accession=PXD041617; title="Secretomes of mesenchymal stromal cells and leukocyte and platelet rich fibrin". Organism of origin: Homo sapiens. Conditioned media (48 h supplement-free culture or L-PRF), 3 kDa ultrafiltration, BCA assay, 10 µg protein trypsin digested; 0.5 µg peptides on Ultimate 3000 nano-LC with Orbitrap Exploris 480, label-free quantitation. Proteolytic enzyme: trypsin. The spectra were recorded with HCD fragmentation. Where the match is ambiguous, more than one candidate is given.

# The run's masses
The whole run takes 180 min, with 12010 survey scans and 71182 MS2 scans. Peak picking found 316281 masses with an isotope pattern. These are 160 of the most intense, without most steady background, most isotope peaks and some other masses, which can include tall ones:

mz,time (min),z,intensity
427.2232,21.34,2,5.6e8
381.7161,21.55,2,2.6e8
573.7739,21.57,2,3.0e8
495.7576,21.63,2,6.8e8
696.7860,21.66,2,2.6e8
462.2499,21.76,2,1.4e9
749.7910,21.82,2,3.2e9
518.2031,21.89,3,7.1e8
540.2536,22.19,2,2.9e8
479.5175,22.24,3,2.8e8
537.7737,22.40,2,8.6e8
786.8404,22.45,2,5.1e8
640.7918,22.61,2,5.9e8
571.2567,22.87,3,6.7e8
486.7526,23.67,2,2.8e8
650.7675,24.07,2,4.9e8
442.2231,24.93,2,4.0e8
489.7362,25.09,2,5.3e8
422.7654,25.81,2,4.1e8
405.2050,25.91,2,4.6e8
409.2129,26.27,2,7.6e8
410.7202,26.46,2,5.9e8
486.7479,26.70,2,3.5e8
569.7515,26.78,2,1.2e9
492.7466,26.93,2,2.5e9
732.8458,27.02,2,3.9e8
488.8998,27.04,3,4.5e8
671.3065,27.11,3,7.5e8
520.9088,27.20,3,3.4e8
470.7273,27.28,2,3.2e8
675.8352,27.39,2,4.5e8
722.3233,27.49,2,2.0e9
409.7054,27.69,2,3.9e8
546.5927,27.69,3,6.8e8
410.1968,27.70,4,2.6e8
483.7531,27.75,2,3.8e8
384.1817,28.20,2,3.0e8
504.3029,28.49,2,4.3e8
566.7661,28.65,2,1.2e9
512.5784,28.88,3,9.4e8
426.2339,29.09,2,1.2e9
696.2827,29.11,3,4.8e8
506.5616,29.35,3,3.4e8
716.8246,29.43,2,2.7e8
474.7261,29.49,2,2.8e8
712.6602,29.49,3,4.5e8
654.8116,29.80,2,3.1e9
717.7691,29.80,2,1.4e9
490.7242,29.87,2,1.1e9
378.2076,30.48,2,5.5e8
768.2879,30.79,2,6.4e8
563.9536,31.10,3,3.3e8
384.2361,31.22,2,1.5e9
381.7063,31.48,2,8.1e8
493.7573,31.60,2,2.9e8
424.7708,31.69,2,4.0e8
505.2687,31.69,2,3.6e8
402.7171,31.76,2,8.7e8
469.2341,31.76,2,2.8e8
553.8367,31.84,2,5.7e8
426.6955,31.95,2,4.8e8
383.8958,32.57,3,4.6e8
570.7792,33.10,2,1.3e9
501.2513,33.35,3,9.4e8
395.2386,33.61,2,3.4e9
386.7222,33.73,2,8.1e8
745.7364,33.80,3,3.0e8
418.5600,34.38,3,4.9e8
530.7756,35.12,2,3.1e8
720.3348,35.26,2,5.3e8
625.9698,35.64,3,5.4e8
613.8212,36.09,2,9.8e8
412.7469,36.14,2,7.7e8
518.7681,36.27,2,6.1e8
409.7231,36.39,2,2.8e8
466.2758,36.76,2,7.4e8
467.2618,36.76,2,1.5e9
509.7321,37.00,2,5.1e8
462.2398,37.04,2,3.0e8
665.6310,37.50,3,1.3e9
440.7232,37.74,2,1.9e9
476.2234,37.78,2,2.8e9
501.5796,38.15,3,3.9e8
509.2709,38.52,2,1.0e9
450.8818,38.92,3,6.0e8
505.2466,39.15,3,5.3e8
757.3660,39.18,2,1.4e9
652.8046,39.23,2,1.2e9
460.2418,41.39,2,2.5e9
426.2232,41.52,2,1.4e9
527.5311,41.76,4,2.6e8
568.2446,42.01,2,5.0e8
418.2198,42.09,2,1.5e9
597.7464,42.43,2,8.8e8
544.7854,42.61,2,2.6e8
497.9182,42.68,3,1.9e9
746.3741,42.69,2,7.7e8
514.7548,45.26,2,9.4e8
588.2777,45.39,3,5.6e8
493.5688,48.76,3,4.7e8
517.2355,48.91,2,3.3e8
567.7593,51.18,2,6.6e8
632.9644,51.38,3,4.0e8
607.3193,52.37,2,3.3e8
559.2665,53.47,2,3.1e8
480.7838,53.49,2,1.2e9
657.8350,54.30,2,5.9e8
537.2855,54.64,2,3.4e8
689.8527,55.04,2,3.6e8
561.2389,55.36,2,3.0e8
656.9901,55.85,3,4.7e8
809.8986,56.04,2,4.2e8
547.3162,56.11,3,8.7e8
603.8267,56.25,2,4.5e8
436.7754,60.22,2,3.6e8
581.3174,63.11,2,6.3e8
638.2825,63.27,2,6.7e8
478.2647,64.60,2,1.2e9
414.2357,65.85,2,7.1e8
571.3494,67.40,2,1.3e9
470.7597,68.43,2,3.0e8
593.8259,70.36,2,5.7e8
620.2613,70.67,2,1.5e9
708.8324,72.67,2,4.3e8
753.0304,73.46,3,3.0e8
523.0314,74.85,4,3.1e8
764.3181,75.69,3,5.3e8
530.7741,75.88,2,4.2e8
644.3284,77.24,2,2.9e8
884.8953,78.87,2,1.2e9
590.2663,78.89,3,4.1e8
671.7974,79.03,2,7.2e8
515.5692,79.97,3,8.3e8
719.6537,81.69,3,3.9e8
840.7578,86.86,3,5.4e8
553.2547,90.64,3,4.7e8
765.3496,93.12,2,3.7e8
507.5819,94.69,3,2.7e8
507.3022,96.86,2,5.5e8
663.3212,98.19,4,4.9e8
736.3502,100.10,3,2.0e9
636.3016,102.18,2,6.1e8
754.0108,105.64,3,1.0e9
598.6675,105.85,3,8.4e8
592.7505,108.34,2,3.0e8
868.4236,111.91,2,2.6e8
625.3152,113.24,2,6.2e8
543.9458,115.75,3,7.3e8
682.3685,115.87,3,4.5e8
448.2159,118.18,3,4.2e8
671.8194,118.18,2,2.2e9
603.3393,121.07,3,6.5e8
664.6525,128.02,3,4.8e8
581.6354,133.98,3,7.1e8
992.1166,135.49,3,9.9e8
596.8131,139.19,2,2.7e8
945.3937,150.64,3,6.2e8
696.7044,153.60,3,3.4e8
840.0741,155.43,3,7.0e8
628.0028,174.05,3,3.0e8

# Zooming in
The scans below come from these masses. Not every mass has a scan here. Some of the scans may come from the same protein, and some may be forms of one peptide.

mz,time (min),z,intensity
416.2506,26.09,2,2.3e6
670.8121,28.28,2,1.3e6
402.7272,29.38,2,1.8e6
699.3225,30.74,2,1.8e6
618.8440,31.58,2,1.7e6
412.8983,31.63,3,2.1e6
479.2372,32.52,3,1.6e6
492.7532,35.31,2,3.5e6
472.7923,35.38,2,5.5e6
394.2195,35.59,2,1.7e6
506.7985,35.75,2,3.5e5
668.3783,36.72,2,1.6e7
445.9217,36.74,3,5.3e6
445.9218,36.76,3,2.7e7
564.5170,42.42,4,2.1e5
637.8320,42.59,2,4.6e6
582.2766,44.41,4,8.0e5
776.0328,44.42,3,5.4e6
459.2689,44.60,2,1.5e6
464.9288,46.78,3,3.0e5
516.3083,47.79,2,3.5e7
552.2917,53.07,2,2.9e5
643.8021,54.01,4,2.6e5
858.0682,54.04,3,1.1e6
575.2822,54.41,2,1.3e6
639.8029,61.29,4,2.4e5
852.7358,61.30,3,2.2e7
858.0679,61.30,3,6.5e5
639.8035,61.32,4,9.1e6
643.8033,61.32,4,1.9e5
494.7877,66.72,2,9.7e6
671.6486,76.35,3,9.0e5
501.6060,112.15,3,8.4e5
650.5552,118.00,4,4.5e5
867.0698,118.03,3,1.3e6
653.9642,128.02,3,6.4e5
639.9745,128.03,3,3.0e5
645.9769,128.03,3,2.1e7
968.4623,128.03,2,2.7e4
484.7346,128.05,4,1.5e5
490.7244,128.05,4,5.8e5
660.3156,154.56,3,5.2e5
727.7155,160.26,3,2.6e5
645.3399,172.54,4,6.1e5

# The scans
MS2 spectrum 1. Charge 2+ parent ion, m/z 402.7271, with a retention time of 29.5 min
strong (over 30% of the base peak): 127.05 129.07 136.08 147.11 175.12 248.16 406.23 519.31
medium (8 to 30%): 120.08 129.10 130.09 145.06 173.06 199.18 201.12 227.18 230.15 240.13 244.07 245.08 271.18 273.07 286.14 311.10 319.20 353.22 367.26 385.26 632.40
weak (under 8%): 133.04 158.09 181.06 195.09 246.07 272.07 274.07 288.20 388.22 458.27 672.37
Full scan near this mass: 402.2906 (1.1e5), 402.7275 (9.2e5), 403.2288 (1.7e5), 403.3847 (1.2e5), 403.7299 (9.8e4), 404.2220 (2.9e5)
Peak identities:
y1-H2O	129.10
y1-NH3	130.09
a2	145.06
y1	147.11
b2	173.06
internal-LI-CO	199.18
internal-IS	201.12
internal-LI	227.18
y2-H2O	230.15
y2	248.16
b3	286.14
y3	319.20
y4-H2O	388.22
y4	406.23
y5	519.31
y6	632.40
Proposed sequence: GDLISATK 99%
Source protein: Talin-1 (TLN1, Q9Y490)

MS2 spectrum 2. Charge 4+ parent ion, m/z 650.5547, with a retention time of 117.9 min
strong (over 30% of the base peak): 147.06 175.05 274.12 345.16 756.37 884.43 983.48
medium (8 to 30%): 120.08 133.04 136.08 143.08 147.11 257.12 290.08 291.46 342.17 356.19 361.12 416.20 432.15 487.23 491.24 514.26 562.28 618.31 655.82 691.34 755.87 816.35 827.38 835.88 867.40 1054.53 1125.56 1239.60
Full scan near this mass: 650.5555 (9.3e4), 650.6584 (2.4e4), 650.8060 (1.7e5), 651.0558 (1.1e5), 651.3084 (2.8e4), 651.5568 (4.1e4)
Peak identities:
immonium C(cam)	133.04
internal-AA	143.08
a1	147.06
y1	147.11
b1	175.05
internal-AAN	257.12
b2	274.12
internal-C(cam)E	290.08
internal-NNL	342.17
b3	345.16
internal-NAAV	356.19
internal-C(cam)EA	361.12
b4	416.20
internal-C(cam)EAA	432.15
b5	487.23
y4	491.24
y5	562.28
y13++	655.82
y14++	691.34
y15++	755.87
y7	756.37
b8	816.35
y16-NH3++	827.38
y16++	835.88
y8-NH3	867.40
y8	884.43
y9	983.48
y10	1054.53
y11	1125.56
y12	1239.60
Proposed sequence: (carb)-MVAAATNNLC(cam)EAANAAVQGHASQEK 90%
Source protein: Talin-1 (TLN1, Q9Y490)

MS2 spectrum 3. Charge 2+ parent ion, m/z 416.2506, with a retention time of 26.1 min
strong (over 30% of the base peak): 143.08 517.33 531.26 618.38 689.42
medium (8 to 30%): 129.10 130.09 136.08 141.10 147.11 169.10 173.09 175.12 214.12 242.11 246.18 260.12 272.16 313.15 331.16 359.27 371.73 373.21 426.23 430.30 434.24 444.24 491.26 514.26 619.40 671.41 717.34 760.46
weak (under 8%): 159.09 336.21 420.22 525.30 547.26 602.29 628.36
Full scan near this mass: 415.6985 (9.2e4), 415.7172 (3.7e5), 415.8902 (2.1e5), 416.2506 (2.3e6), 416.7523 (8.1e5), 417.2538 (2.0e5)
Peak identities:
y1-H2O	129.10
y1-NH3	130.09
b2	143.08
y1	147.11
internal-AT	173.09
b3	214.12
internal-ATS-H2O	242.11
y2	246.18
internal-ATS	260.12
internal-SAL	272.16
internal-AATS	331.16
y7-H2O++	336.21
y3	359.27
y8-H2O++	371.73
internal-TSAL	373.21
y4	430.30
y5	517.33
y6	618.38
y7-H2O	671.41
y7	689.42
y8	760.46
Proposed sequence: AAATSALVK 99%
Source protein: Talin-1 (TLN1, Q9Y490) (or a close relative)

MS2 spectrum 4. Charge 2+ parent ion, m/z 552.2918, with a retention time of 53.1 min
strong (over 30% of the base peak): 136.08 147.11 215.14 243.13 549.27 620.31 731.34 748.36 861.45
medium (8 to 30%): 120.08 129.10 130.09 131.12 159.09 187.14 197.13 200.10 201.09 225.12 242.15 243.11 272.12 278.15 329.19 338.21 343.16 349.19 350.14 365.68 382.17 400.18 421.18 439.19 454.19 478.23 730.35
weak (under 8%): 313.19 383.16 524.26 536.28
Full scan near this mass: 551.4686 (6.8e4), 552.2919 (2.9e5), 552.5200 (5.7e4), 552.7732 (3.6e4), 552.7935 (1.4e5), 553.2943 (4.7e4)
Peak identities:
y1-H2O	129.10
y1-NH3	130.09
y1	147.11
internal-QA	200.10
internal-AE	201.09
a2	215.14
b2-H2O	225.12
internal-IQ	242.15
b2	243.13
internal-AAE	272.12
y2	278.15
internal-IQA	313.19
b3-H2O	338.21
internal-AAEA	343.16
y3	349.19
y7-H2O++	365.68
internal-QAAE	400.18
y4	478.23
y5	549.27
y6	620.31
y7-H2O	730.35
y7-NH3	731.34
y7	748.36
y8	861.45
Proposed sequence: ELIQAAEAMK 99%
Source protein: Talin-1 (TLN1, Q9Y490) (or a close relative)

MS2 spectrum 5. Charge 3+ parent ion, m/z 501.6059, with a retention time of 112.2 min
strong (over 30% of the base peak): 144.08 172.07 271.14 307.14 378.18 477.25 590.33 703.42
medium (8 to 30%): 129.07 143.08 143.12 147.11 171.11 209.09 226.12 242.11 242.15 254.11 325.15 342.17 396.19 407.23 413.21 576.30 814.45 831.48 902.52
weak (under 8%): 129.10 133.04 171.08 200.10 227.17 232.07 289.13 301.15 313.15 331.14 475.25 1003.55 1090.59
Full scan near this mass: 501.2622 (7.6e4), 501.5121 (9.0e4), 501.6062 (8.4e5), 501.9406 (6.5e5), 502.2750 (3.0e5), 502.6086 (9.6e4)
Peak identities:
y1-H2O	129.10
immonium C(cam)	133.04
internal-AA	143.08
internal-VA-CO	143.12
a1	144.08
y1	147.11
internal-VA	171.11
b1	172.07
internal-AQ	200.10
internal-LL	227.17
internal-AC(cam)	232.07
internal-QL	242.15
b2-NH3	254.11
b2	271.14
y2-H2O	289.13
internal-TAQ	301.15
y2	307.14
b3-NH3	325.15
internal-VAC(cam)	331.14
b3	342.17
y3	378.18
b4-NH3	396.19
b4	413.21
y4	477.25
y5	590.33
y6	703.42
y7-NH3	814.45
y7	831.48
y8	902.52
y9	1003.55
y10	1090.59
Proposed sequence: (carb)-QVAASTAQLLVAC(cam)K 85%
Source protein: Talin-1 (TLN1, Q9Y490) (or a close relative)

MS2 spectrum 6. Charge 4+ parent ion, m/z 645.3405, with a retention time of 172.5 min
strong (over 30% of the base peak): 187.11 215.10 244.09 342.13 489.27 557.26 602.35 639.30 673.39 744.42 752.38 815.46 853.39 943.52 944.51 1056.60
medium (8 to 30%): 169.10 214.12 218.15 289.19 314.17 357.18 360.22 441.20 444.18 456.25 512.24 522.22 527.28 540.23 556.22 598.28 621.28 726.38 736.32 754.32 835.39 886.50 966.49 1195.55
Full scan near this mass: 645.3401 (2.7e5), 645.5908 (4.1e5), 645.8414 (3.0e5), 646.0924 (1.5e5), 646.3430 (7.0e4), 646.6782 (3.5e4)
Peak identities:
a2	187.11
internal-AAA	214.12
b2	215.10
y2	218.15
internal-EN	244.09
y3	289.19
internal-IAE	314.17
internal-DPE	342.13
internal-NEL	357.18
y4	360.22
b4	441.20
y5	489.27
internal-PEDPT	540.23
b5	556.22
y6	602.35
internal-PEDPTV	639.30
y7	673.39
b7-H2O	736.32
y8	744.42
b7	754.32
y9	815.46
b8-H2O	835.39
b8	853.39
y10	886.50
y11	943.52
b9	966.49
y12	1056.60
Proposed sequence: VDPEDPTVIAENELLGAAAAIEAAAK 90%
Source protein: Talin-1 (TLN1, Q9Y490)

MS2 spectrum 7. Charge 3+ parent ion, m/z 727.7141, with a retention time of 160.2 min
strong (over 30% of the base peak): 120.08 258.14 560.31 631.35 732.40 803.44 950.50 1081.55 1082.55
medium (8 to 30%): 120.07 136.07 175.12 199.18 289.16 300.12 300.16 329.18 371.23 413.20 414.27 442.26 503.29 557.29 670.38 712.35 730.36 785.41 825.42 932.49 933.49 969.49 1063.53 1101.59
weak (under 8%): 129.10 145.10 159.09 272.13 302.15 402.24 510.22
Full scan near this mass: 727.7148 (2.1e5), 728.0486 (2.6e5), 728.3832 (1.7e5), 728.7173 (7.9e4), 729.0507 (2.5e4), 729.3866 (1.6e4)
Peak identities:
immonium F	120.08
y1	175.12
b3	258.14
y2-NH3	272.13
y2	289.16
internal-IAD	300.16
internal-TLN	329.18
b4	371.23
y3	402.24
a5	414.27
b5	442.26
y4	503.29
b6	557.29
y5	560.31
y6	631.35
b7	670.38
y7	732.40
y8	803.44
y9-H2O	932.49
y9-NH3	933.49
y9	950.50
b10-H2O	969.49
y10-H2O	1063.53
y10	1081.55
y10 isotope	1082.55
Proposed sequence: SGIIADLDTTIMFATAGTLNR 99%
Source protein: Talin-1 (TLN1, Q9Y490)

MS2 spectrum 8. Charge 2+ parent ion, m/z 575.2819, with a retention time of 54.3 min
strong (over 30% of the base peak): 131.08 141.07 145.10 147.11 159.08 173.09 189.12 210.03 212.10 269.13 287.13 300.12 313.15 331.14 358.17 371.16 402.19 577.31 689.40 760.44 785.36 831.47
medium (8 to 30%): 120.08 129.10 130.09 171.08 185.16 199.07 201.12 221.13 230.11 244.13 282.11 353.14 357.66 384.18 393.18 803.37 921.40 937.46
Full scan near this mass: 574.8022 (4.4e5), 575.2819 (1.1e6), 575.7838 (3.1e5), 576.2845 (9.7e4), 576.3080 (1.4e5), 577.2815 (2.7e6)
Peak identities:
a2	131.08
b2-H2O	141.07
b2	159.08
y2	189.12
internal-AAS-H2O	212.10
internal-AAS	230.11
internal-TAA	244.13
b3-H2O	269.13
b3	287.13
b4	358.17
b8-H2O	785.36
b8	803.37
Proposed sequence: GTQAC(cam)ITAASAV 90%
Source protein: Talin-1 (TLN1, Q9Y490)

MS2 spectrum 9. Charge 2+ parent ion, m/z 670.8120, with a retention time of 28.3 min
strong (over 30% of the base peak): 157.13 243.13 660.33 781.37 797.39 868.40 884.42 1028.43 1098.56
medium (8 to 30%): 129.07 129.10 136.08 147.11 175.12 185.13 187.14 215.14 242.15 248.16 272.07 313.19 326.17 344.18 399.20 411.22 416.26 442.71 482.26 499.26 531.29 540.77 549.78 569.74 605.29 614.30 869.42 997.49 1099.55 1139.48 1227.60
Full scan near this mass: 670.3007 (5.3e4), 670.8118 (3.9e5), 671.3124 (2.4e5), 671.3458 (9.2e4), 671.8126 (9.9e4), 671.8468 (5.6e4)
Peak identities:
y1-H2O	129.10
immonium Y	136.08
y1	147.11
a2	157.13
b2	185.13
y2	248.16
b3	313.19
y3	411.22
y4	482.26
y10-H2O++	569.74
y7	781.37
y8	868.40
y9	1028.43
Proposed sequence: ALQC(cam)SPSDAYTK 99%
Source protein: Talin-1 (TLN1, Q9Y490)

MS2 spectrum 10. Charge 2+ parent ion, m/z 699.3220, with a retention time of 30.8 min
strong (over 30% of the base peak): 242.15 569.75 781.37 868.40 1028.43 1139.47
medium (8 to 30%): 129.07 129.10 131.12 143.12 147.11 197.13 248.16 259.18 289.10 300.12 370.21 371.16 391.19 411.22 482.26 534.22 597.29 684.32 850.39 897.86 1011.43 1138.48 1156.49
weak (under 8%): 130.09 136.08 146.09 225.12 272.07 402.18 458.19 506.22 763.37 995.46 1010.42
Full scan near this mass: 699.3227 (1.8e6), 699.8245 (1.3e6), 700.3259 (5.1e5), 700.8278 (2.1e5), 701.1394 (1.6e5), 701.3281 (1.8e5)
Relative to scan 9, the neutral mass is about 57.02 Da heavier. Recurring here: that scan's y1, y2, y3, y4, y7, y8 and y9. Shifted by that mass: scan 9's b2 to 242.15 (b3 here), b3 to 370.21 (b4 here).
Peak identities:
b2	129.07
y1-H2O	129.10
y1-NH3	130.09
immonium Y	136.08
y1	147.11
b3	242.15
y2	248.16
internal-QC(cam)	289.10
internal-PSD	300.12
b4	370.21
internal-PSDA	371.16
y7++	391.19
internal-LQC(cam)	402.18
y3	411.22
y4	482.26
internal-PSDAY	534.22
y10-H2O++	569.75
y5	597.29
y6	684.32
y7-H2O	763.37
y7	781.37
y8-H2O	850.39
y8	868.40
y9-H2O	1010.42
y9	1028.43
y10-H2O	1138.48
y10-NH3	1139.47
y10	1156.49
Proposed sequence: GALQC(cam)SPSDAYTK 99%
Source protein: Talin-1 (TLN1, Q9Y490)

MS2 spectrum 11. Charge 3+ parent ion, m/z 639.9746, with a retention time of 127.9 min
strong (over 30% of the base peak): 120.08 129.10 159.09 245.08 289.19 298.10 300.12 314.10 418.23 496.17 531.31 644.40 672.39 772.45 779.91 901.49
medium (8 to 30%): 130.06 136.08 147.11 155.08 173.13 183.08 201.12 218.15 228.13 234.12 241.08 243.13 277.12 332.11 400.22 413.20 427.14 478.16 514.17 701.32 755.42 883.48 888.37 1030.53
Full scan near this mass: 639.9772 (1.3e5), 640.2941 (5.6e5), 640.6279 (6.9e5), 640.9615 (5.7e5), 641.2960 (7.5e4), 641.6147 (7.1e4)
Peak identities:
immonium F	120.08
y1-H2O	129.10
y1	147.11
a2	155.08
b2	183.08
y2-NH3	201.12
y2	218.15
internal-LN	228.13
internal-LE	243.13
internal-DE	245.08
internal-FE	277.12
y3	289.19
b3	298.10
internal-DES-H2O	314.10
internal-DES	332.11
y4-H2O	400.22
y4	418.23
b4	427.14
b5-H2O	496.17
b5	514.17
y5	531.31
y6	644.40
y7-NH3	755.42
y7	772.45
y8-H2O	883.48
b8	888.37
y8	901.49
y9	1030.53
Proposed sequence: (pyro)-EADESLNFEEQILEAAK 75%
Source protein: Talin-1 (TLN1, Q9Y490), if the peptide is right

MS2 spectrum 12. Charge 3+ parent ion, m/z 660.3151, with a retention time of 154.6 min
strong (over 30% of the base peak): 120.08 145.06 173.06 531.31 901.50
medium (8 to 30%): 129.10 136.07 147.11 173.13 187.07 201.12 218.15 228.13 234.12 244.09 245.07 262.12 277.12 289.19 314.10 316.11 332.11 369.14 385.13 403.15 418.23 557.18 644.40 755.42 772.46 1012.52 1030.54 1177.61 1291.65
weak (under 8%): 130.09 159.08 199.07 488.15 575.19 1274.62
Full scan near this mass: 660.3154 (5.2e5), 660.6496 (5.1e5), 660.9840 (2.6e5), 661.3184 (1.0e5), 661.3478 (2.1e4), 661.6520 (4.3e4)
Peak identities:
immonium F	120.08
y1-H2O	129.10
y1-NH3	130.09
a1	145.06
y1	147.11
internal-AD-CO	159.08
b1	173.06
internal-AD	187.07
y2-NH3	201.12
y2	218.15
internal-LN	228.13
internal-NF-CO	234.12
b2	244.09
internal-DE	245.07
internal-NF	262.12
internal-FE	277.12
y3	289.19
internal-DES-H2O	314.10
internal-ADE	316.11
internal-DES	332.11
internal-ADES	403.15
y4	418.23
y5	531.31
b5-H2O	557.18
b5	575.19
y6	644.40
y7-NH3	755.42
y7	772.46
y8	901.50
y9	1030.54
y10	1177.61
y11-NH3	1274.62
y11	1291.65
Proposed sequence: (carb)-EADESLNFEEQILEAAK 90%
Source protein: Talin-1 (TLN1, Q9Y490)

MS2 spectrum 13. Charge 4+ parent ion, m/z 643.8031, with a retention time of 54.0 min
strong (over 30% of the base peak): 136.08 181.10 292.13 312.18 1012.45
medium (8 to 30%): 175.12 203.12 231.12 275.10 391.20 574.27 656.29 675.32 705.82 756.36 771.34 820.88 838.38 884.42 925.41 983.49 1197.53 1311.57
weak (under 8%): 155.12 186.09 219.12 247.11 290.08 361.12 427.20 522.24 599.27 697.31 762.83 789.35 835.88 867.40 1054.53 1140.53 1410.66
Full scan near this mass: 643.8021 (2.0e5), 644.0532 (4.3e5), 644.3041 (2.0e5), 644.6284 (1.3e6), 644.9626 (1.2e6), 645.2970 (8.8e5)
Relative to scan 2, this peptide measures about 27.01 Da lighter. Shared peaks include scan 2's y7, y8, y9, y10 and y16++. Moved by the same mass: that scan's b2 to 247.11, b8 to 789.35.
Peak identities:
a2	219.12
b2	247.11
b7	675.32
y7	756.36
b8-H2O	771.34
b8	789.35
y16++	835.88
y8-NH3	867.40
y8	884.42
y9	983.49
y10	1054.53
b23-NH3++	1140.53
Proposed sequence: M(ox)VAAATNNLC(cam)EAANAAVQGHASQEK 90%
Source protein: Talin-1 (TLN1, Q9Y490)
Probably mixed in: YQVMVNGQSSYTFDHR, charge 3, m/z 644.63; its peaks: y1 175.12, b2 292.13, y2 312.18, b3 391.20, y3 427.20, b4 522.24, y4 574.27, y6 838.38, y7 925.41, y8 1012.45, y10 1197.53, y11 1311.57

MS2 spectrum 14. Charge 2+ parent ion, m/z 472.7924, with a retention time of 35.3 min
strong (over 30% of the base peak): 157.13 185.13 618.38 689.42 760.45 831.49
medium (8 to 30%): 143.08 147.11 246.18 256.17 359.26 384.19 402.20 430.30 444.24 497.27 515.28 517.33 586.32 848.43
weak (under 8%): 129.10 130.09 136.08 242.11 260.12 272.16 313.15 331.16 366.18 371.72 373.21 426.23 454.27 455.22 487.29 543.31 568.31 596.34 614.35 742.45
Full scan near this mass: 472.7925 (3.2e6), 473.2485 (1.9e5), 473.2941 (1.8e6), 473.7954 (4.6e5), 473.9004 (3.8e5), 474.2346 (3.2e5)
Against scan 3, the neutral mass is about 113.08 Da heavier. Recurring here: that scan's y1, y2, y3, y4, y5, y6, y7 and y8. Moved by the same mass: that scan's b2 to 256.17 (b3 here).
Peak identities:
y1-H2O	129.10
y1-NH3	130.09
internal-AA	143.08
y1	147.11
a2	157.13
b2	185.13
internal-ATS-H2O	242.11
y2	246.18
b3	256.17
internal-ATS	260.12
internal-SAL	272.16
internal-AATS	331.16
y3	359.26
y8-H2O++	371.72
internal-TSAL	373.21
y4	430.30
a6	487.29
b6-H2O	497.27
b6	515.28
y5	517.33
b7-H2O	568.31
b7	586.32
y6	618.38
y7	689.42
y8-H2O	742.45
y8	760.45
y9	831.49
Proposed sequence: IAAATSALVK 99%
Source protein: Talin-1 (TLN1, Q9Y490) (or a close relative)

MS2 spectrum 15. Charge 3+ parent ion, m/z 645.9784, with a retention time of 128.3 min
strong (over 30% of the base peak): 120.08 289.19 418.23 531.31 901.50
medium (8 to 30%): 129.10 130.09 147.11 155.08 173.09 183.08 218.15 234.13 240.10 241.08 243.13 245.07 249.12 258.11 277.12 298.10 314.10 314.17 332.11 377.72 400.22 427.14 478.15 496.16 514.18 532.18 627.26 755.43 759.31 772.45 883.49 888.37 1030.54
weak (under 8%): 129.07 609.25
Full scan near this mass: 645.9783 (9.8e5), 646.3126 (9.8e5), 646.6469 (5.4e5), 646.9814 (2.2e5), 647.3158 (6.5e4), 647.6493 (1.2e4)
Against scan 12, the neutral mass is about 43.01 Da lighter. Recurring here: that scan's y1, y2, y3, y4, y5, y7, y8 and y9. Moved by the same mass: scan 12's b5 to 532.18.
Peak identities:
immonium F	120.08
y1-H2O	129.10
y1-NH3	130.09
y1	147.11
a2	173.09
b2-H2O	183.08
y2	218.15
internal-EQ-H2O	240.10
internal-LE	243.13
internal-FE-CO	249.12
internal-EQ	258.11
internal-FE	277.12
y3	289.19
b3-H2O	298.10
internal-DES-H2O	314.10
internal-LEA	314.17
internal-DES	332.11
y7-H2O++	377.72
y4-H2O	400.22
y4	418.23
b5-H2O	514.18
y5	531.31
b5	532.18
b6-H2O	627.26
y7-NH3	755.43
b7	759.31
y7	772.45
y8-H2O	883.49
b8-H2O	888.37
y8	901.50
y9	1030.54
Proposed sequence: EADESLNFEEQILEAAK 99%
Source protein: Talin-1 (TLN1, Q9Y490)

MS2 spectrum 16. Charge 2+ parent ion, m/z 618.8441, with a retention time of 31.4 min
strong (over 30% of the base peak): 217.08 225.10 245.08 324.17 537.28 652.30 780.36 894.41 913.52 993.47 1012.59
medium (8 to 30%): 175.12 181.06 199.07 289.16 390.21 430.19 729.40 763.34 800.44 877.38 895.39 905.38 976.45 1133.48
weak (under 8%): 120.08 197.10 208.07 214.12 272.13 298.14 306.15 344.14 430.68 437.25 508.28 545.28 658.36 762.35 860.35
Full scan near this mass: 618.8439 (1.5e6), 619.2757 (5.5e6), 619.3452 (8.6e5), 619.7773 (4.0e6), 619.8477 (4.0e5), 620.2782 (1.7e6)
Peak identities:
y1	175.12
a2	197.10
b2	225.10
y2-NH3	272.13
y2	289.16
b3-H2O	306.15
b3	324.17
b4	437.25
b5	508.28
y5	545.28
y6	658.36
y7	729.40
y8	800.44
y9	913.52
y10	1012.59
Proposed sequence: SHVLAALQAGNR 99%
Source protein: Talin-1 (TLN1, Q9Y490)

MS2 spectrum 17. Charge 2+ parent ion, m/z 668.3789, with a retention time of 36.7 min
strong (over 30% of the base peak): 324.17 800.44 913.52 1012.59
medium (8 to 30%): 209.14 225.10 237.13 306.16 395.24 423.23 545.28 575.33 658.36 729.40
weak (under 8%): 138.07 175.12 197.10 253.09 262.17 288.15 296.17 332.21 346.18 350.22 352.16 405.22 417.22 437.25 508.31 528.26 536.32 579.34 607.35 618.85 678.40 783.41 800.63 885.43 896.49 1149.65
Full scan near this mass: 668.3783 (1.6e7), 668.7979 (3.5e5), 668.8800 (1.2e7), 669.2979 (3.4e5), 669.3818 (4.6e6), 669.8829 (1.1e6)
Relative to scan 16, the neutral mass is about 99.07 Da heavier. The peaks in common include scan 16's y1, y5, y6, y7, y8, y9 and y10. Shifted by that mass: scan 16's b2 to 324.17 (b3 here), b3 to 423.23 (b4 here), b4 to 536.32 (b5 here), b5 to 607.35 (b6 here).
Peak identities:
y1	175.12
internal-SH-CO	197.10
internal-HV-CO	209.14
internal-SH	225.10
internal-HV	237.13
a3	296.17
b3-H2O	306.16
b3	324.17
y3	346.18
internal-HVL	350.22
a4	395.24
b4-H2O	405.22
y4	417.22
b4	423.23
internal-SHVL	437.25
y5-NH3	528.26
b5	536.32
y5	545.28
y11++	575.33
b6	607.35
y12++	618.85
y6	658.36
y7	729.40
y8-NH3	783.41
y8	800.44
y9-NH3	896.49
y9	913.52
y10	1012.59
y11	1149.65
Proposed sequence: VSHVLAALQAGNR 99%
Source protein: Talin-1 (TLN1, Q9Y490)

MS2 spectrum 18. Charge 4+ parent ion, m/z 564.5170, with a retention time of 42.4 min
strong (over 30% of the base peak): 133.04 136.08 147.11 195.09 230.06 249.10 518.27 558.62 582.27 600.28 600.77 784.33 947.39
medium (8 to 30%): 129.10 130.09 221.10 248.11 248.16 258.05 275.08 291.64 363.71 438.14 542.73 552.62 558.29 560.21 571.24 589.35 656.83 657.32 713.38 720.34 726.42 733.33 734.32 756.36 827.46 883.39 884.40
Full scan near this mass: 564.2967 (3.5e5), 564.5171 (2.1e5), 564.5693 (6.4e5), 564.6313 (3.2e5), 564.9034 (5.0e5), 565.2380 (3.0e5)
Peak identities:
y1-H2O	129.10
y1-NH3	130.09
immonium C(cam)	133.04
y1	147.11
y7	756.36
y8	884.40
Proposed sequence: AATNNLC(cam)EAANAAVQGHASQEK 60%
Source protein: Talin-1 (TLN1, Q9Y490), if the peptide is right

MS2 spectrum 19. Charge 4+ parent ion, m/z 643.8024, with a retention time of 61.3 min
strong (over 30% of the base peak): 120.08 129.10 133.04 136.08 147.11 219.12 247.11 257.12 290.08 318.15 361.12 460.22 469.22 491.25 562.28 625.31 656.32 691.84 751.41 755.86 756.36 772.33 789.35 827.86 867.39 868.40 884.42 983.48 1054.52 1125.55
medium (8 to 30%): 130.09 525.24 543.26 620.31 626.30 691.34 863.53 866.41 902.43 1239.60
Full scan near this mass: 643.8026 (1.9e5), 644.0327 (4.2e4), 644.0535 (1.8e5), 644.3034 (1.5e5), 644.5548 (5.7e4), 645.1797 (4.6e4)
The same precursor as scan 13, but 7 min later. Shared peaks include that scan's b2, b8, y7, y8, y9 and y10.
Peak identities:
y1-H2O	129.10
y1-NH3	130.09
immonium C(cam)	133.04
y1	147.11
a2	219.12
b2	247.11
internal-AAN	257.12
internal-C(cam)E	290.08
b3	318.15
internal-C(cam)EA	361.12
b5	460.22
y4	491.25
b6-H2O	543.26
y5	562.28
y12++	620.31
y14++	691.34
y14++ isotope	691.84
y15++	755.86
y7	756.36
b8-NH3	772.33
b8	789.35
y8-H2O	866.41
y8-NH3	867.39
y8-NH3 isotope	868.40
y8	884.42
b9	902.43
y9	983.48
y10	1054.52
y11	1125.55
y12	1239.60
Proposed sequence: M(ox)VAAATNNLC(cam)EAANAAVQGHASQEK 99%
Source protein: Talin-1 (TLN1, Q9Y490)

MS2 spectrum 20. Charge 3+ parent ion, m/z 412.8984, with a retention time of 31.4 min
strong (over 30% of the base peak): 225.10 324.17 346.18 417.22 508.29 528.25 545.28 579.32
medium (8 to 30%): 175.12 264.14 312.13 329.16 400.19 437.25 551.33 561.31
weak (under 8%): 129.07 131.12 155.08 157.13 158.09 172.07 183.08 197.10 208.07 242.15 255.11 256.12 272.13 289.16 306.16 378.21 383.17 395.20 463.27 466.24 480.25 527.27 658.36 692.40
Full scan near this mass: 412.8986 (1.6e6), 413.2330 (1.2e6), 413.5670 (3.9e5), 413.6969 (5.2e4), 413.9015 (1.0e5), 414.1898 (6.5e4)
Same neutral mass as scan 16, at another charge and at about the same time. Shared peaks include scan 16's b2, b3, b4, b5, y1, y2, y5 and y6.
Peak identities:
internal-AG	129.07
y1-NH3	158.09
internal-GN	172.07
y1	175.12
a2	197.10
b2	225.10
internal-LQ	242.15
y2-NH3	272.13
y2	289.16
b3-H2O	306.16
b3	324.17
y3-NH3	329.16
y3	346.18
y4-NH3	400.19
y4	417.22
b4	437.25
b5	508.29
y5-NH3	528.25
y5	545.28
a6	551.33
b6-H2O	561.31
b6	579.32
y6	658.36
b7	692.40
Proposed sequence: SHVLAALQAGNR 99%
Source protein: Talin-1 (TLN1, Q9Y490)

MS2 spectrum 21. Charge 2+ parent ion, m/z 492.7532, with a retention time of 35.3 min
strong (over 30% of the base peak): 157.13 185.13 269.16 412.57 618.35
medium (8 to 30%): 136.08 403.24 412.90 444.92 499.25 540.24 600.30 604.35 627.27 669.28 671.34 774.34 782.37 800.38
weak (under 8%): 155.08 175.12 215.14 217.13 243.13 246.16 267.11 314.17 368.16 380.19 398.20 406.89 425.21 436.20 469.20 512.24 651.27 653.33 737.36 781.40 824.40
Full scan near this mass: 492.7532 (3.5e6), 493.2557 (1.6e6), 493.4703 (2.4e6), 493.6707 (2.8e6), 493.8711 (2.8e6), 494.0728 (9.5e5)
Peak identities:
a2	157.13
b2	185.13
internal-LE-CO	215.14
internal-LE	243.13
internal-EH	267.11
y2	269.16
b3	314.17
internal-TEH	368.16
y3-H2O	380.19
y3	398.20
internal-TTEH	469.20
y4	499.25
y5	600.30
y6-H2O	653.33
y6	671.34
y7-H2O	782.37
y7	800.38
Proposed sequence: ALEATTEHI 99%
Source protein: Talin-1 (TLN1, Q9Y490)

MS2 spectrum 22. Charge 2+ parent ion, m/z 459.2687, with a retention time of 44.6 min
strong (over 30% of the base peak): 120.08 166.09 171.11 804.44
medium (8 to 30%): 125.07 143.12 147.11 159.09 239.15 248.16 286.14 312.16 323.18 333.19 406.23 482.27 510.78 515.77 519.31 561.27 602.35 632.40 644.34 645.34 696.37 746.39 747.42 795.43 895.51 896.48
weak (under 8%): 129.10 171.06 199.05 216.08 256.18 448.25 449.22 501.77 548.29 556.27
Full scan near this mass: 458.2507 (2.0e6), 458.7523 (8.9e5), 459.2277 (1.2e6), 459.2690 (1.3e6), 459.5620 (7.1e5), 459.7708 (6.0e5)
Against scan 1, the neutral mass is about 113.08 Da heavier. Recurring here: that scan's y1, y2, y4, y5 and y6. Shifted by that mass: scan 1's b2 to 286.14 (b3 here).
Peak identities:
y1-H2O	129.10
a2	143.12
y1	147.11
b2	171.11
y2	248.16
b3	286.14
y4	406.23
y5	519.31
y6	632.40
y7	747.42
y8	804.44
Proposed sequence: LGDLISATK 99%
Source protein: Talin-1 (TLN1, Q9Y490)

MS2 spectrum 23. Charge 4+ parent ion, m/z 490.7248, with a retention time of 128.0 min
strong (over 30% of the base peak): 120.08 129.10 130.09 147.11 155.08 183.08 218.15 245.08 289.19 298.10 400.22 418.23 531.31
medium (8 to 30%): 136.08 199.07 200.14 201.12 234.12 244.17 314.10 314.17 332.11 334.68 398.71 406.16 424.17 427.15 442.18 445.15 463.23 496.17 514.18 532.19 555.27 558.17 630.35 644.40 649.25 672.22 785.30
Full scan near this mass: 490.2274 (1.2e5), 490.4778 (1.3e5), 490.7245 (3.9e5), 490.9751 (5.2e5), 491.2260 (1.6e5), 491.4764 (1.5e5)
Relative to scan 15, the neutral mass is about 23.96 Da heavier. Shared peaks include that scan's b5, y1, y2 and y3. Moved by the same mass: that scan's y4 to 442.18, y5 to 555.27.
Peak identities:
immonium F	120.08
y1-H2O	129.10
y1-NH3	130.09
y1	147.11
b2-H2O	183.08
y2-H2O	200.14
y2-NH3	201.12
y2	218.15
internal-DE	245.08
y3	289.19
b3-H2O	298.10
internal-DES-H2O	314.10
internal-DES	332.11
y6++	334.68
y7++	398.71
internal-FEE	406.16
y4-H2O	424.17
b4-H2O	427.15
y4	442.18
b4	445.15
y8++	463.23
b5-H2O	514.18
b5	532.19
y5	555.27
Proposed sequence: EADESLNFEEQILEAAK, carrying an aluminium ion in place of three protons (+23.958 Da) at an undetermined site 90%
Source protein: Talin-1 (TLN1, Q9Y490)

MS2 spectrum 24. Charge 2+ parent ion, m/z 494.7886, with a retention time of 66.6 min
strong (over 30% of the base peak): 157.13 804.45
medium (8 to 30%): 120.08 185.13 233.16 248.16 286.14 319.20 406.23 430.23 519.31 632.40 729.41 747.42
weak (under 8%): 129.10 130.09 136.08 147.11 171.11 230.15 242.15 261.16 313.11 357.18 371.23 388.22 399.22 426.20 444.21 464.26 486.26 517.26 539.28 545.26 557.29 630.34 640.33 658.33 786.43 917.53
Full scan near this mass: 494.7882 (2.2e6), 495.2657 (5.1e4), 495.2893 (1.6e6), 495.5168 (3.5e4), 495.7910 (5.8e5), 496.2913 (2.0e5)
Relative to scan 22, this peptide measures about 71.04 Da heavier. Shared peaks include scan 22's y1, y2, y4, y5, y6, y7 and y8. Moved by the same mass: scan 22's b2 to 242.15 (b3 here), b3 to 357.18 (b4 here).
Peak identities:
y1-H2O	129.10
y1-NH3	130.09
y1	147.11
a2	157.13
internal-LG	171.11
b2	185.13
y2-H2O	230.15
b3	242.15
y2	248.16
internal-LGD	286.14
y3	319.20
b4	357.18
y4-H2O	388.22
internal-LGDL	399.22
y4	406.23
y5	519.31
y6	632.40
y7-H2O	729.41
y7	747.42
y8-H2O	786.43
y8	804.45
y9	917.53
Proposed sequence: ALGDLISATK 99%
Source protein: Talin-1 (TLN1, Q9Y490)

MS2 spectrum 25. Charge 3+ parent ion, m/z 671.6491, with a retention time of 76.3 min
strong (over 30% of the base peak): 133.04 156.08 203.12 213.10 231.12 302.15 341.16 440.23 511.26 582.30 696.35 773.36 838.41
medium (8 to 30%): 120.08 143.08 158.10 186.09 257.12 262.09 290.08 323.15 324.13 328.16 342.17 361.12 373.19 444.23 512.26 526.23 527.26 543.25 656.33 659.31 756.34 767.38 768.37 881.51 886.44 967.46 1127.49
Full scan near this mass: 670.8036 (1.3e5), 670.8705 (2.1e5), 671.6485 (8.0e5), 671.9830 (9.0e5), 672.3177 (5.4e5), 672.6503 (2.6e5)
Peak identities:
immonium C(cam)	133.04
internal-AA	143.08
y1	156.08
internal-AN	186.09
a2	203.12
y2	213.10
b2	231.12
internal-AAN	257.12
internal-C(cam)E-CO	262.09
internal-C(cam)E	290.08
b3	302.15
y3-H2O	323.15
y3-NH3	324.13
internal-AANA	328.16
y3	341.16
internal-C(cam)EA	361.12
b4	373.19
y4	440.23
b5	444.23
y5	511.26
b6-H2O	527.26
y6	582.30
b7	659.31
y7	696.35
b8-NH3	756.34
y8	767.38
b8	773.36
y9	838.41
b9	886.44
y10	967.46
y11	1127.49
Proposed sequence: MVAAATNNLC(cam)EAANAAVQGH 99%
Source protein: Talin-1 (TLN1, Q9Y490)

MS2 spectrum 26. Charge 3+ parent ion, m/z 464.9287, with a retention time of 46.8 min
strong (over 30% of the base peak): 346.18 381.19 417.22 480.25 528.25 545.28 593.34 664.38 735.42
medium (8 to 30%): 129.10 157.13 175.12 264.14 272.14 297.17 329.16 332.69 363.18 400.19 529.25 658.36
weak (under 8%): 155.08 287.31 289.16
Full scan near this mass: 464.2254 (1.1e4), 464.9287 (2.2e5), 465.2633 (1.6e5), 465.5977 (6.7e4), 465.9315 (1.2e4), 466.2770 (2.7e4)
Compared with scan 17, the neutral mass is about 57.02 Da heavier. Recurring here: that scan's y1, y3, y4, y5 and y6. Shifted by that mass: scan 17's b3 to 381.19, b4 to 480.25, b5 to 593.34, b6 to 664.38.
Peak identities:
a1	129.10
y1	175.12
y2-NH3	272.14
y2	289.16
b5++	297.17
y3-NH3	329.16
b6++	332.69
y3	346.18
b3-H2O	363.18
b3	381.19
y4-NH3	400.19
y4	417.22
b4	480.25
y5-NH3	528.25
y5	545.28
b5	593.34
y6	658.36
b6	664.38
b7	735.42
Proposed sequence: (cam)-VSHVLAALQAGNR 60%; alternatively VSH(cam)VLAALQAGNR 10%
Positional isomers that this scan does not fully resolve.
Source protein: Talin-1 (TLN1, Q9Y490), if the peptide is right

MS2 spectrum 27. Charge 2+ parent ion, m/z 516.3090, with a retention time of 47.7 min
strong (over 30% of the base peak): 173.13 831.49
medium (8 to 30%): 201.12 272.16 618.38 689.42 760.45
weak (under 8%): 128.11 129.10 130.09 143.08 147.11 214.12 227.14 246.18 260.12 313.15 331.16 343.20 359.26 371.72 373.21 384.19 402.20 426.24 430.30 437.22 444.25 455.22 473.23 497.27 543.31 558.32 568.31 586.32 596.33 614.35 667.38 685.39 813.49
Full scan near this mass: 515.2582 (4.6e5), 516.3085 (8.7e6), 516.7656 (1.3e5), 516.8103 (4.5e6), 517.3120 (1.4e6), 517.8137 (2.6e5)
Compared with scan 14, the neutral mass is about 87.03 Da heavier. Recurring here: that scan's y1, y2, y3, y4, y6, y7, y8 and y9. Moved by the same mass: that scan's b2 to 272.16 (b3 here), b3 to 343.20 (b4 here).
Peak identities:
y1-H2O	129.10
y1-NH3	130.09
internal-AA	143.08
y1	147.11
a2	173.13
b2	201.12
internal-AAA	214.12
y2	246.18
internal-ATS	260.12
b3	272.16
internal-AATS	331.16
b4	343.20
y3	359.26
y8-H2O++	371.72
internal-TSAL	373.21
y4	430.30
b6-H2O	497.27
y6	618.38
y7	689.42
y8	760.45
y9-H2O	813.49
y9	831.49
Proposed sequence: SIAAATSALVK 99%
Source protein: Talin-1 (TLN1, Q9Y490) (or a close relative)

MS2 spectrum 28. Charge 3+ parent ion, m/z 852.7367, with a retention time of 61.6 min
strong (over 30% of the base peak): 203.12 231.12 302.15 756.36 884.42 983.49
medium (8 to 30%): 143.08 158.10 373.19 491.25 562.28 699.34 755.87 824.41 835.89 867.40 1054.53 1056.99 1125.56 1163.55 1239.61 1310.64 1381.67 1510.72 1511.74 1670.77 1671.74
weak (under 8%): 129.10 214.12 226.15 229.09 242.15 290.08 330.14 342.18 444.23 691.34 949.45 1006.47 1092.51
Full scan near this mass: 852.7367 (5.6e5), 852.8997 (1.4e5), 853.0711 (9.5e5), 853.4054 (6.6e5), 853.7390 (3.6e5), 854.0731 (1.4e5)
Against scan 19, the neutral mass is about 15.99 Da lighter. Shared peaks include scan 19's y7, y8, y9, y10, y11, y12, y14++ and y15++. Shifted by that mass: scan 19's b2 to 231.12, b3 to 302.15, b5 to 444.23.
Peak identities:
y1-H2O	129.10
internal-AA	143.08
a2	203.12
internal-AAA	214.12
internal-NN	229.09
b2	231.12
internal-VAA	242.15
internal-C(cam)E	290.08
b3	302.15
internal-TNN	330.14
internal-NNL	342.18
b4	373.19
b5	444.23
y4	491.25
y5	562.28
y14++	691.34
y6	699.34
y15++	755.87
y7	756.36
y16++	835.89
y8-NH3	867.40
y8	884.42
y18++	949.45
y9	983.49
y19++	1006.47
y10	1054.53
y20++	1056.99
y21++	1092.51
y11	1125.56
y23++	1163.55
y12	1239.61
y13	1310.64
y14	1381.67
y15	1510.72
y16	1670.77
Proposed sequence: MVAAATNNLC(cam)EAANAAVQGHASQEK 99%
Source protein: Talin-1 (TLN1, Q9Y490)

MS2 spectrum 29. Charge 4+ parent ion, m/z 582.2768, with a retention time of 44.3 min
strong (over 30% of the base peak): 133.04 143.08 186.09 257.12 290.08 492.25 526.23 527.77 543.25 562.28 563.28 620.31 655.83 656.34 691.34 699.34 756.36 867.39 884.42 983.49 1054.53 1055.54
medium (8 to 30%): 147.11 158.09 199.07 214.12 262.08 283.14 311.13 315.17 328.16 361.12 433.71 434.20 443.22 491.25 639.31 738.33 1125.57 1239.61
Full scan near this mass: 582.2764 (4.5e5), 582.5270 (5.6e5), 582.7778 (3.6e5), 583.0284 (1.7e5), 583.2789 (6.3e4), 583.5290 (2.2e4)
Against scan 28, this peptide measures about 230.11 Da lighter. Shared peaks include scan 28's y6, y7, y8, y9, y10, y11, y12 and y14++. Shifted by that mass: scan 28's b4 to 143.08 (b2 here), b5 to 214.12 (b3 here).
Peak identities:
immonium C(cam)	133.04
b2	143.08
y1	147.11
internal-AN-CO	158.09
internal-AN	186.09
b3	214.12
internal-AAN	257.12
internal-C(cam)E-CO	262.08
internal-C(cam)E	290.08
b4	315.17
internal-AANA	328.16
internal-C(cam)EA	361.12
y8-H2O++	433.71
y8-NH3++	434.20
y4	491.25
y9++	492.25
b6-NH3	526.23
y10++	527.77
b6	543.25
y5	562.28
y11++	563.28
y12++	620.31
b7-NH3	639.31
y13++	655.83
b7	656.34
y14++	691.34
y6	699.34
y7	756.36
y8-NH3	867.39
y8	884.42
y9	983.49
y10	1054.53
y11	1125.57
y12	1239.61
Proposed sequence: AAATNNLC(cam)EAANAAVQGHASQEK 99%
Source protein: Talin-1 (TLN1, Q9Y490)

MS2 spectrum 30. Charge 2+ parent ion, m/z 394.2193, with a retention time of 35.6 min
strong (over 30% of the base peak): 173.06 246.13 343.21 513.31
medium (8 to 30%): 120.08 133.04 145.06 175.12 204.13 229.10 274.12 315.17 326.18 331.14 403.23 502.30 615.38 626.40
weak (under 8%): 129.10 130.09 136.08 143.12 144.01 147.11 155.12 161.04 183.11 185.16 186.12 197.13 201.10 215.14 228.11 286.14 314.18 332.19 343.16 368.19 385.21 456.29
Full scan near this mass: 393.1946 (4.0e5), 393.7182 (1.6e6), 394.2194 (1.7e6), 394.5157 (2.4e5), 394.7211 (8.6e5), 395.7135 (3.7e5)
Peak identities:
y1-H2O	129.10
y1-NH3	130.09
a1	145.06
y1	147.11
b1	173.06
y2-H2O	186.12
y2	204.13
b2	286.14
y3-H2O	314.18
y3-NH3	315.17
y3	332.19
y4	403.23
y5	502.30
y6	615.38
Proposed sequence: (carb)-ELVAQGK 90%
Source protein: Talin-1 (TLN1, Q9Y490) (or a close relative)

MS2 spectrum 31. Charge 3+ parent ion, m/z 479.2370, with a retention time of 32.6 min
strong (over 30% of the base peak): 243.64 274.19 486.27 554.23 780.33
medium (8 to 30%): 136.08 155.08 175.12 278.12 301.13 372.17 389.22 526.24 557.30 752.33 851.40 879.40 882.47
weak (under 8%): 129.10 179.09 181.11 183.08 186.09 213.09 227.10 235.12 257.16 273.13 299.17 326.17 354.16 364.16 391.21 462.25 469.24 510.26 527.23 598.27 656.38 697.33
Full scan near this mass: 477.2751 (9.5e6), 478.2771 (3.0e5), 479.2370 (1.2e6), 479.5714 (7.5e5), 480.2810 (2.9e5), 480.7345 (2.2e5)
Peak identities:
immonium Y	136.08
a2	155.08
y1	175.12
b2	183.08
internal-PD	213.09
internal-PE	227.10
internal-HP	235.12
y4++	243.64
y2-NH3	257.16
internal-YH-CO	273.13
y2	274.19
internal-YH	301.13
internal-PEV	326.17
internal-HPE	364.16
internal-AYH	372.17
y3	389.22
y4-NH3	469.24
y4	486.27
a5	526.24
b5	554.23
y5	557.30
y6	656.38
a7	752.33
b7	780.33
a8	851.40
b8	879.40
y8	882.47
Proposed sequence: (pyro)-EAAYHPEVAPDVR 75%
Source protein: Talin-1 (TLN1, Q9Y490), if the peptide is right

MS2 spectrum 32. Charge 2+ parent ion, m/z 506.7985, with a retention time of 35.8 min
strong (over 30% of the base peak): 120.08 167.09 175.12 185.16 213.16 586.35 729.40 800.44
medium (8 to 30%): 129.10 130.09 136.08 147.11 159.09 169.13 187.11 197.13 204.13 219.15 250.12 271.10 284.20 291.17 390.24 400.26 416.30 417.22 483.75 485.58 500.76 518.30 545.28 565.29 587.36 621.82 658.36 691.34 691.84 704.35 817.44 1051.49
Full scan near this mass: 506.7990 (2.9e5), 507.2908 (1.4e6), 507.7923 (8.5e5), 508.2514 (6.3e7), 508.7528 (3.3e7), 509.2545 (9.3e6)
Relative to scan 20, this peptide measures about 224.09 Da lighter. Shared peaks include that scan's y1, y4, y5 and y6. Shifted by that mass: that scan's b4 to 213.16 (b2 here), b5 to 284.20 (b3 here).
Peak identities:
y1	175.12
a2	185.16
b2	213.16
b3	284.20
y4	417.22
y5	545.28
y6	658.36
y7	729.40
y8	800.44
Proposed sequence: VLAALQAGNR 99%
Source protein: Talin-1 (TLN1, Q9Y490)

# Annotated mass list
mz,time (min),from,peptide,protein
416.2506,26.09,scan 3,AAATSALVK,TLN1 (or a close relative)
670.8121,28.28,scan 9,ALQC(cam)SPSDAYTK,TLN1
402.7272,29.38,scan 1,GDLISATK,TLN1
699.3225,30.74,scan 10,GALQC(cam)SPSDAYTK,TLN1
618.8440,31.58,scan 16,SHVLAALQAGNR,TLN1
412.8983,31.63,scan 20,SHVLAALQAGNR,TLN1
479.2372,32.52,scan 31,(pyro)-EAAYHPEVAPDVR (uncertain),"TLN1, if the peptide is right"
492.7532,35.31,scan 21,ALEATTEHI,TLN1
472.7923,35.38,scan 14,IAAATSALVK,TLN1 (or a close relative)
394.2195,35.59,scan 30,(carb)-ELVAQGK,TLN1 (or a close relative)
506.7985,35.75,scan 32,VLAALQAGNR,TLN1
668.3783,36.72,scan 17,VSHVLAALQAGNR,TLN1
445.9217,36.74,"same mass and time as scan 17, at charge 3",VSHVLAALQAGNR,TLN1
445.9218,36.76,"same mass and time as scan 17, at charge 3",VSHVLAALQAGNR,TLN1
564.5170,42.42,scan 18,AATNNLC(cam)EAANAAVQGHASQEK (uncertain),"TLN1, if the peptide is right"
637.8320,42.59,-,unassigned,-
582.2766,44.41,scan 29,AAATNNLC(cam)EAANAAVQGHASQEK,TLN1
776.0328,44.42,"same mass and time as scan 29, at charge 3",AAATNNLC(cam)EAANAAVQGHASQEK,TLN1
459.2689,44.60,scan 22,LGDLISATK,TLN1
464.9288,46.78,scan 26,(cam)-VSHVLAALQAGNR (uncertain),"TLN1, if the peptide is right"
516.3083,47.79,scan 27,SIAAATSALVK,TLN1 (or a close relative)
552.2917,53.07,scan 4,ELIQAAEAMK,TLN1 (or a close relative)
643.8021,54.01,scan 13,M(ox)VAAATNNLC(cam)EAANAAVQGHASQEK,TLN1
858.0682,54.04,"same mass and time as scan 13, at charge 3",M(ox)VAAATNNLC(cam)EAANAAVQGHASQEK,TLN1
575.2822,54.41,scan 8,GTQAC(cam)ITAASAV,TLN1
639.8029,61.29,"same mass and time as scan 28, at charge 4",MVAAATNNLC(cam)EAANAAVQGHASQEK,TLN1
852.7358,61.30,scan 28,MVAAATNNLC(cam)EAANAAVQGHASQEK,TLN1
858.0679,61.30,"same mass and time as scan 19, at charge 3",M(ox)VAAATNNLC(cam)EAANAAVQGHASQEK,TLN1
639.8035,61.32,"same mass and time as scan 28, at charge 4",MVAAATNNLC(cam)EAANAAVQGHASQEK,TLN1
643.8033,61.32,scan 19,M(ox)VAAATNNLC(cam)EAANAAVQGHASQEK,TLN1
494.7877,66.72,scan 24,ALGDLISATK,TLN1
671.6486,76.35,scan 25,MVAAATNNLC(cam)EAANAAVQGH,TLN1
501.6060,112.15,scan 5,(carb)-QVAASTAQLLVAC(cam)K,TLN1 (or a close relative)
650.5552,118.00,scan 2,(carb)-MVAAATNNLC(cam)EAANAAVQGHASQEK,TLN1
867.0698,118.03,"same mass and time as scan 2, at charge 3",(carb)-MVAAATNNLC(cam)EAANAAVQGHASQEK,TLN1
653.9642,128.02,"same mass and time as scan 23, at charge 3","EADESLNFEEQILEAAK plus an aluminium ion in place of three protons (+23.958 Da), site not determined",TLN1
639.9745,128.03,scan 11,(pyro)-EADESLNFEEQILEAAK (uncertain),"TLN1, if the peptide is right"
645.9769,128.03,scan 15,EADESLNFEEQILEAAK,TLN1
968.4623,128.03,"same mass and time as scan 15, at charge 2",EADESLNFEEQILEAAK,TLN1
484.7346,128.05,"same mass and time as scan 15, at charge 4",EADESLNFEEQILEAAK,TLN1
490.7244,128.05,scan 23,EADESLNFEEQILEAAK + an aluminium ion in place of three protons (+23.958 Da) (site open),TLN1
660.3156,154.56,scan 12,(carb)-EADESLNFEEQILEAAK,TLN1
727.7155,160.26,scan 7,SGIIADLDTTIMFATAGTLNR,TLN1
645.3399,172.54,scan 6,VDPEDPTVIAENELLGAAAAIEAAAK,TLN1

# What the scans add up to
- Scans 1, 2, 3, 4, 5, 6, 7, 8, 9, 10, 12, 13, 14, 15, 16, 17, 19, 20, 21, 22, 23, 24, 25, 27, 28, 29, 30 and 32: 22 peptides of Talin-1 (TLN1, Q9Y490). These scans cover residues 1935-1947, 1961-2006, 2090-2099, 2145-2153, 2282-2291, 2296-2321, 2334-2361, 2369-2375, 2399-2423 and 2430-2443 of its 2541 residues. 6 of the peptides could also come from a close relative. Scans 11, 18, 26 and 31 may belong here too.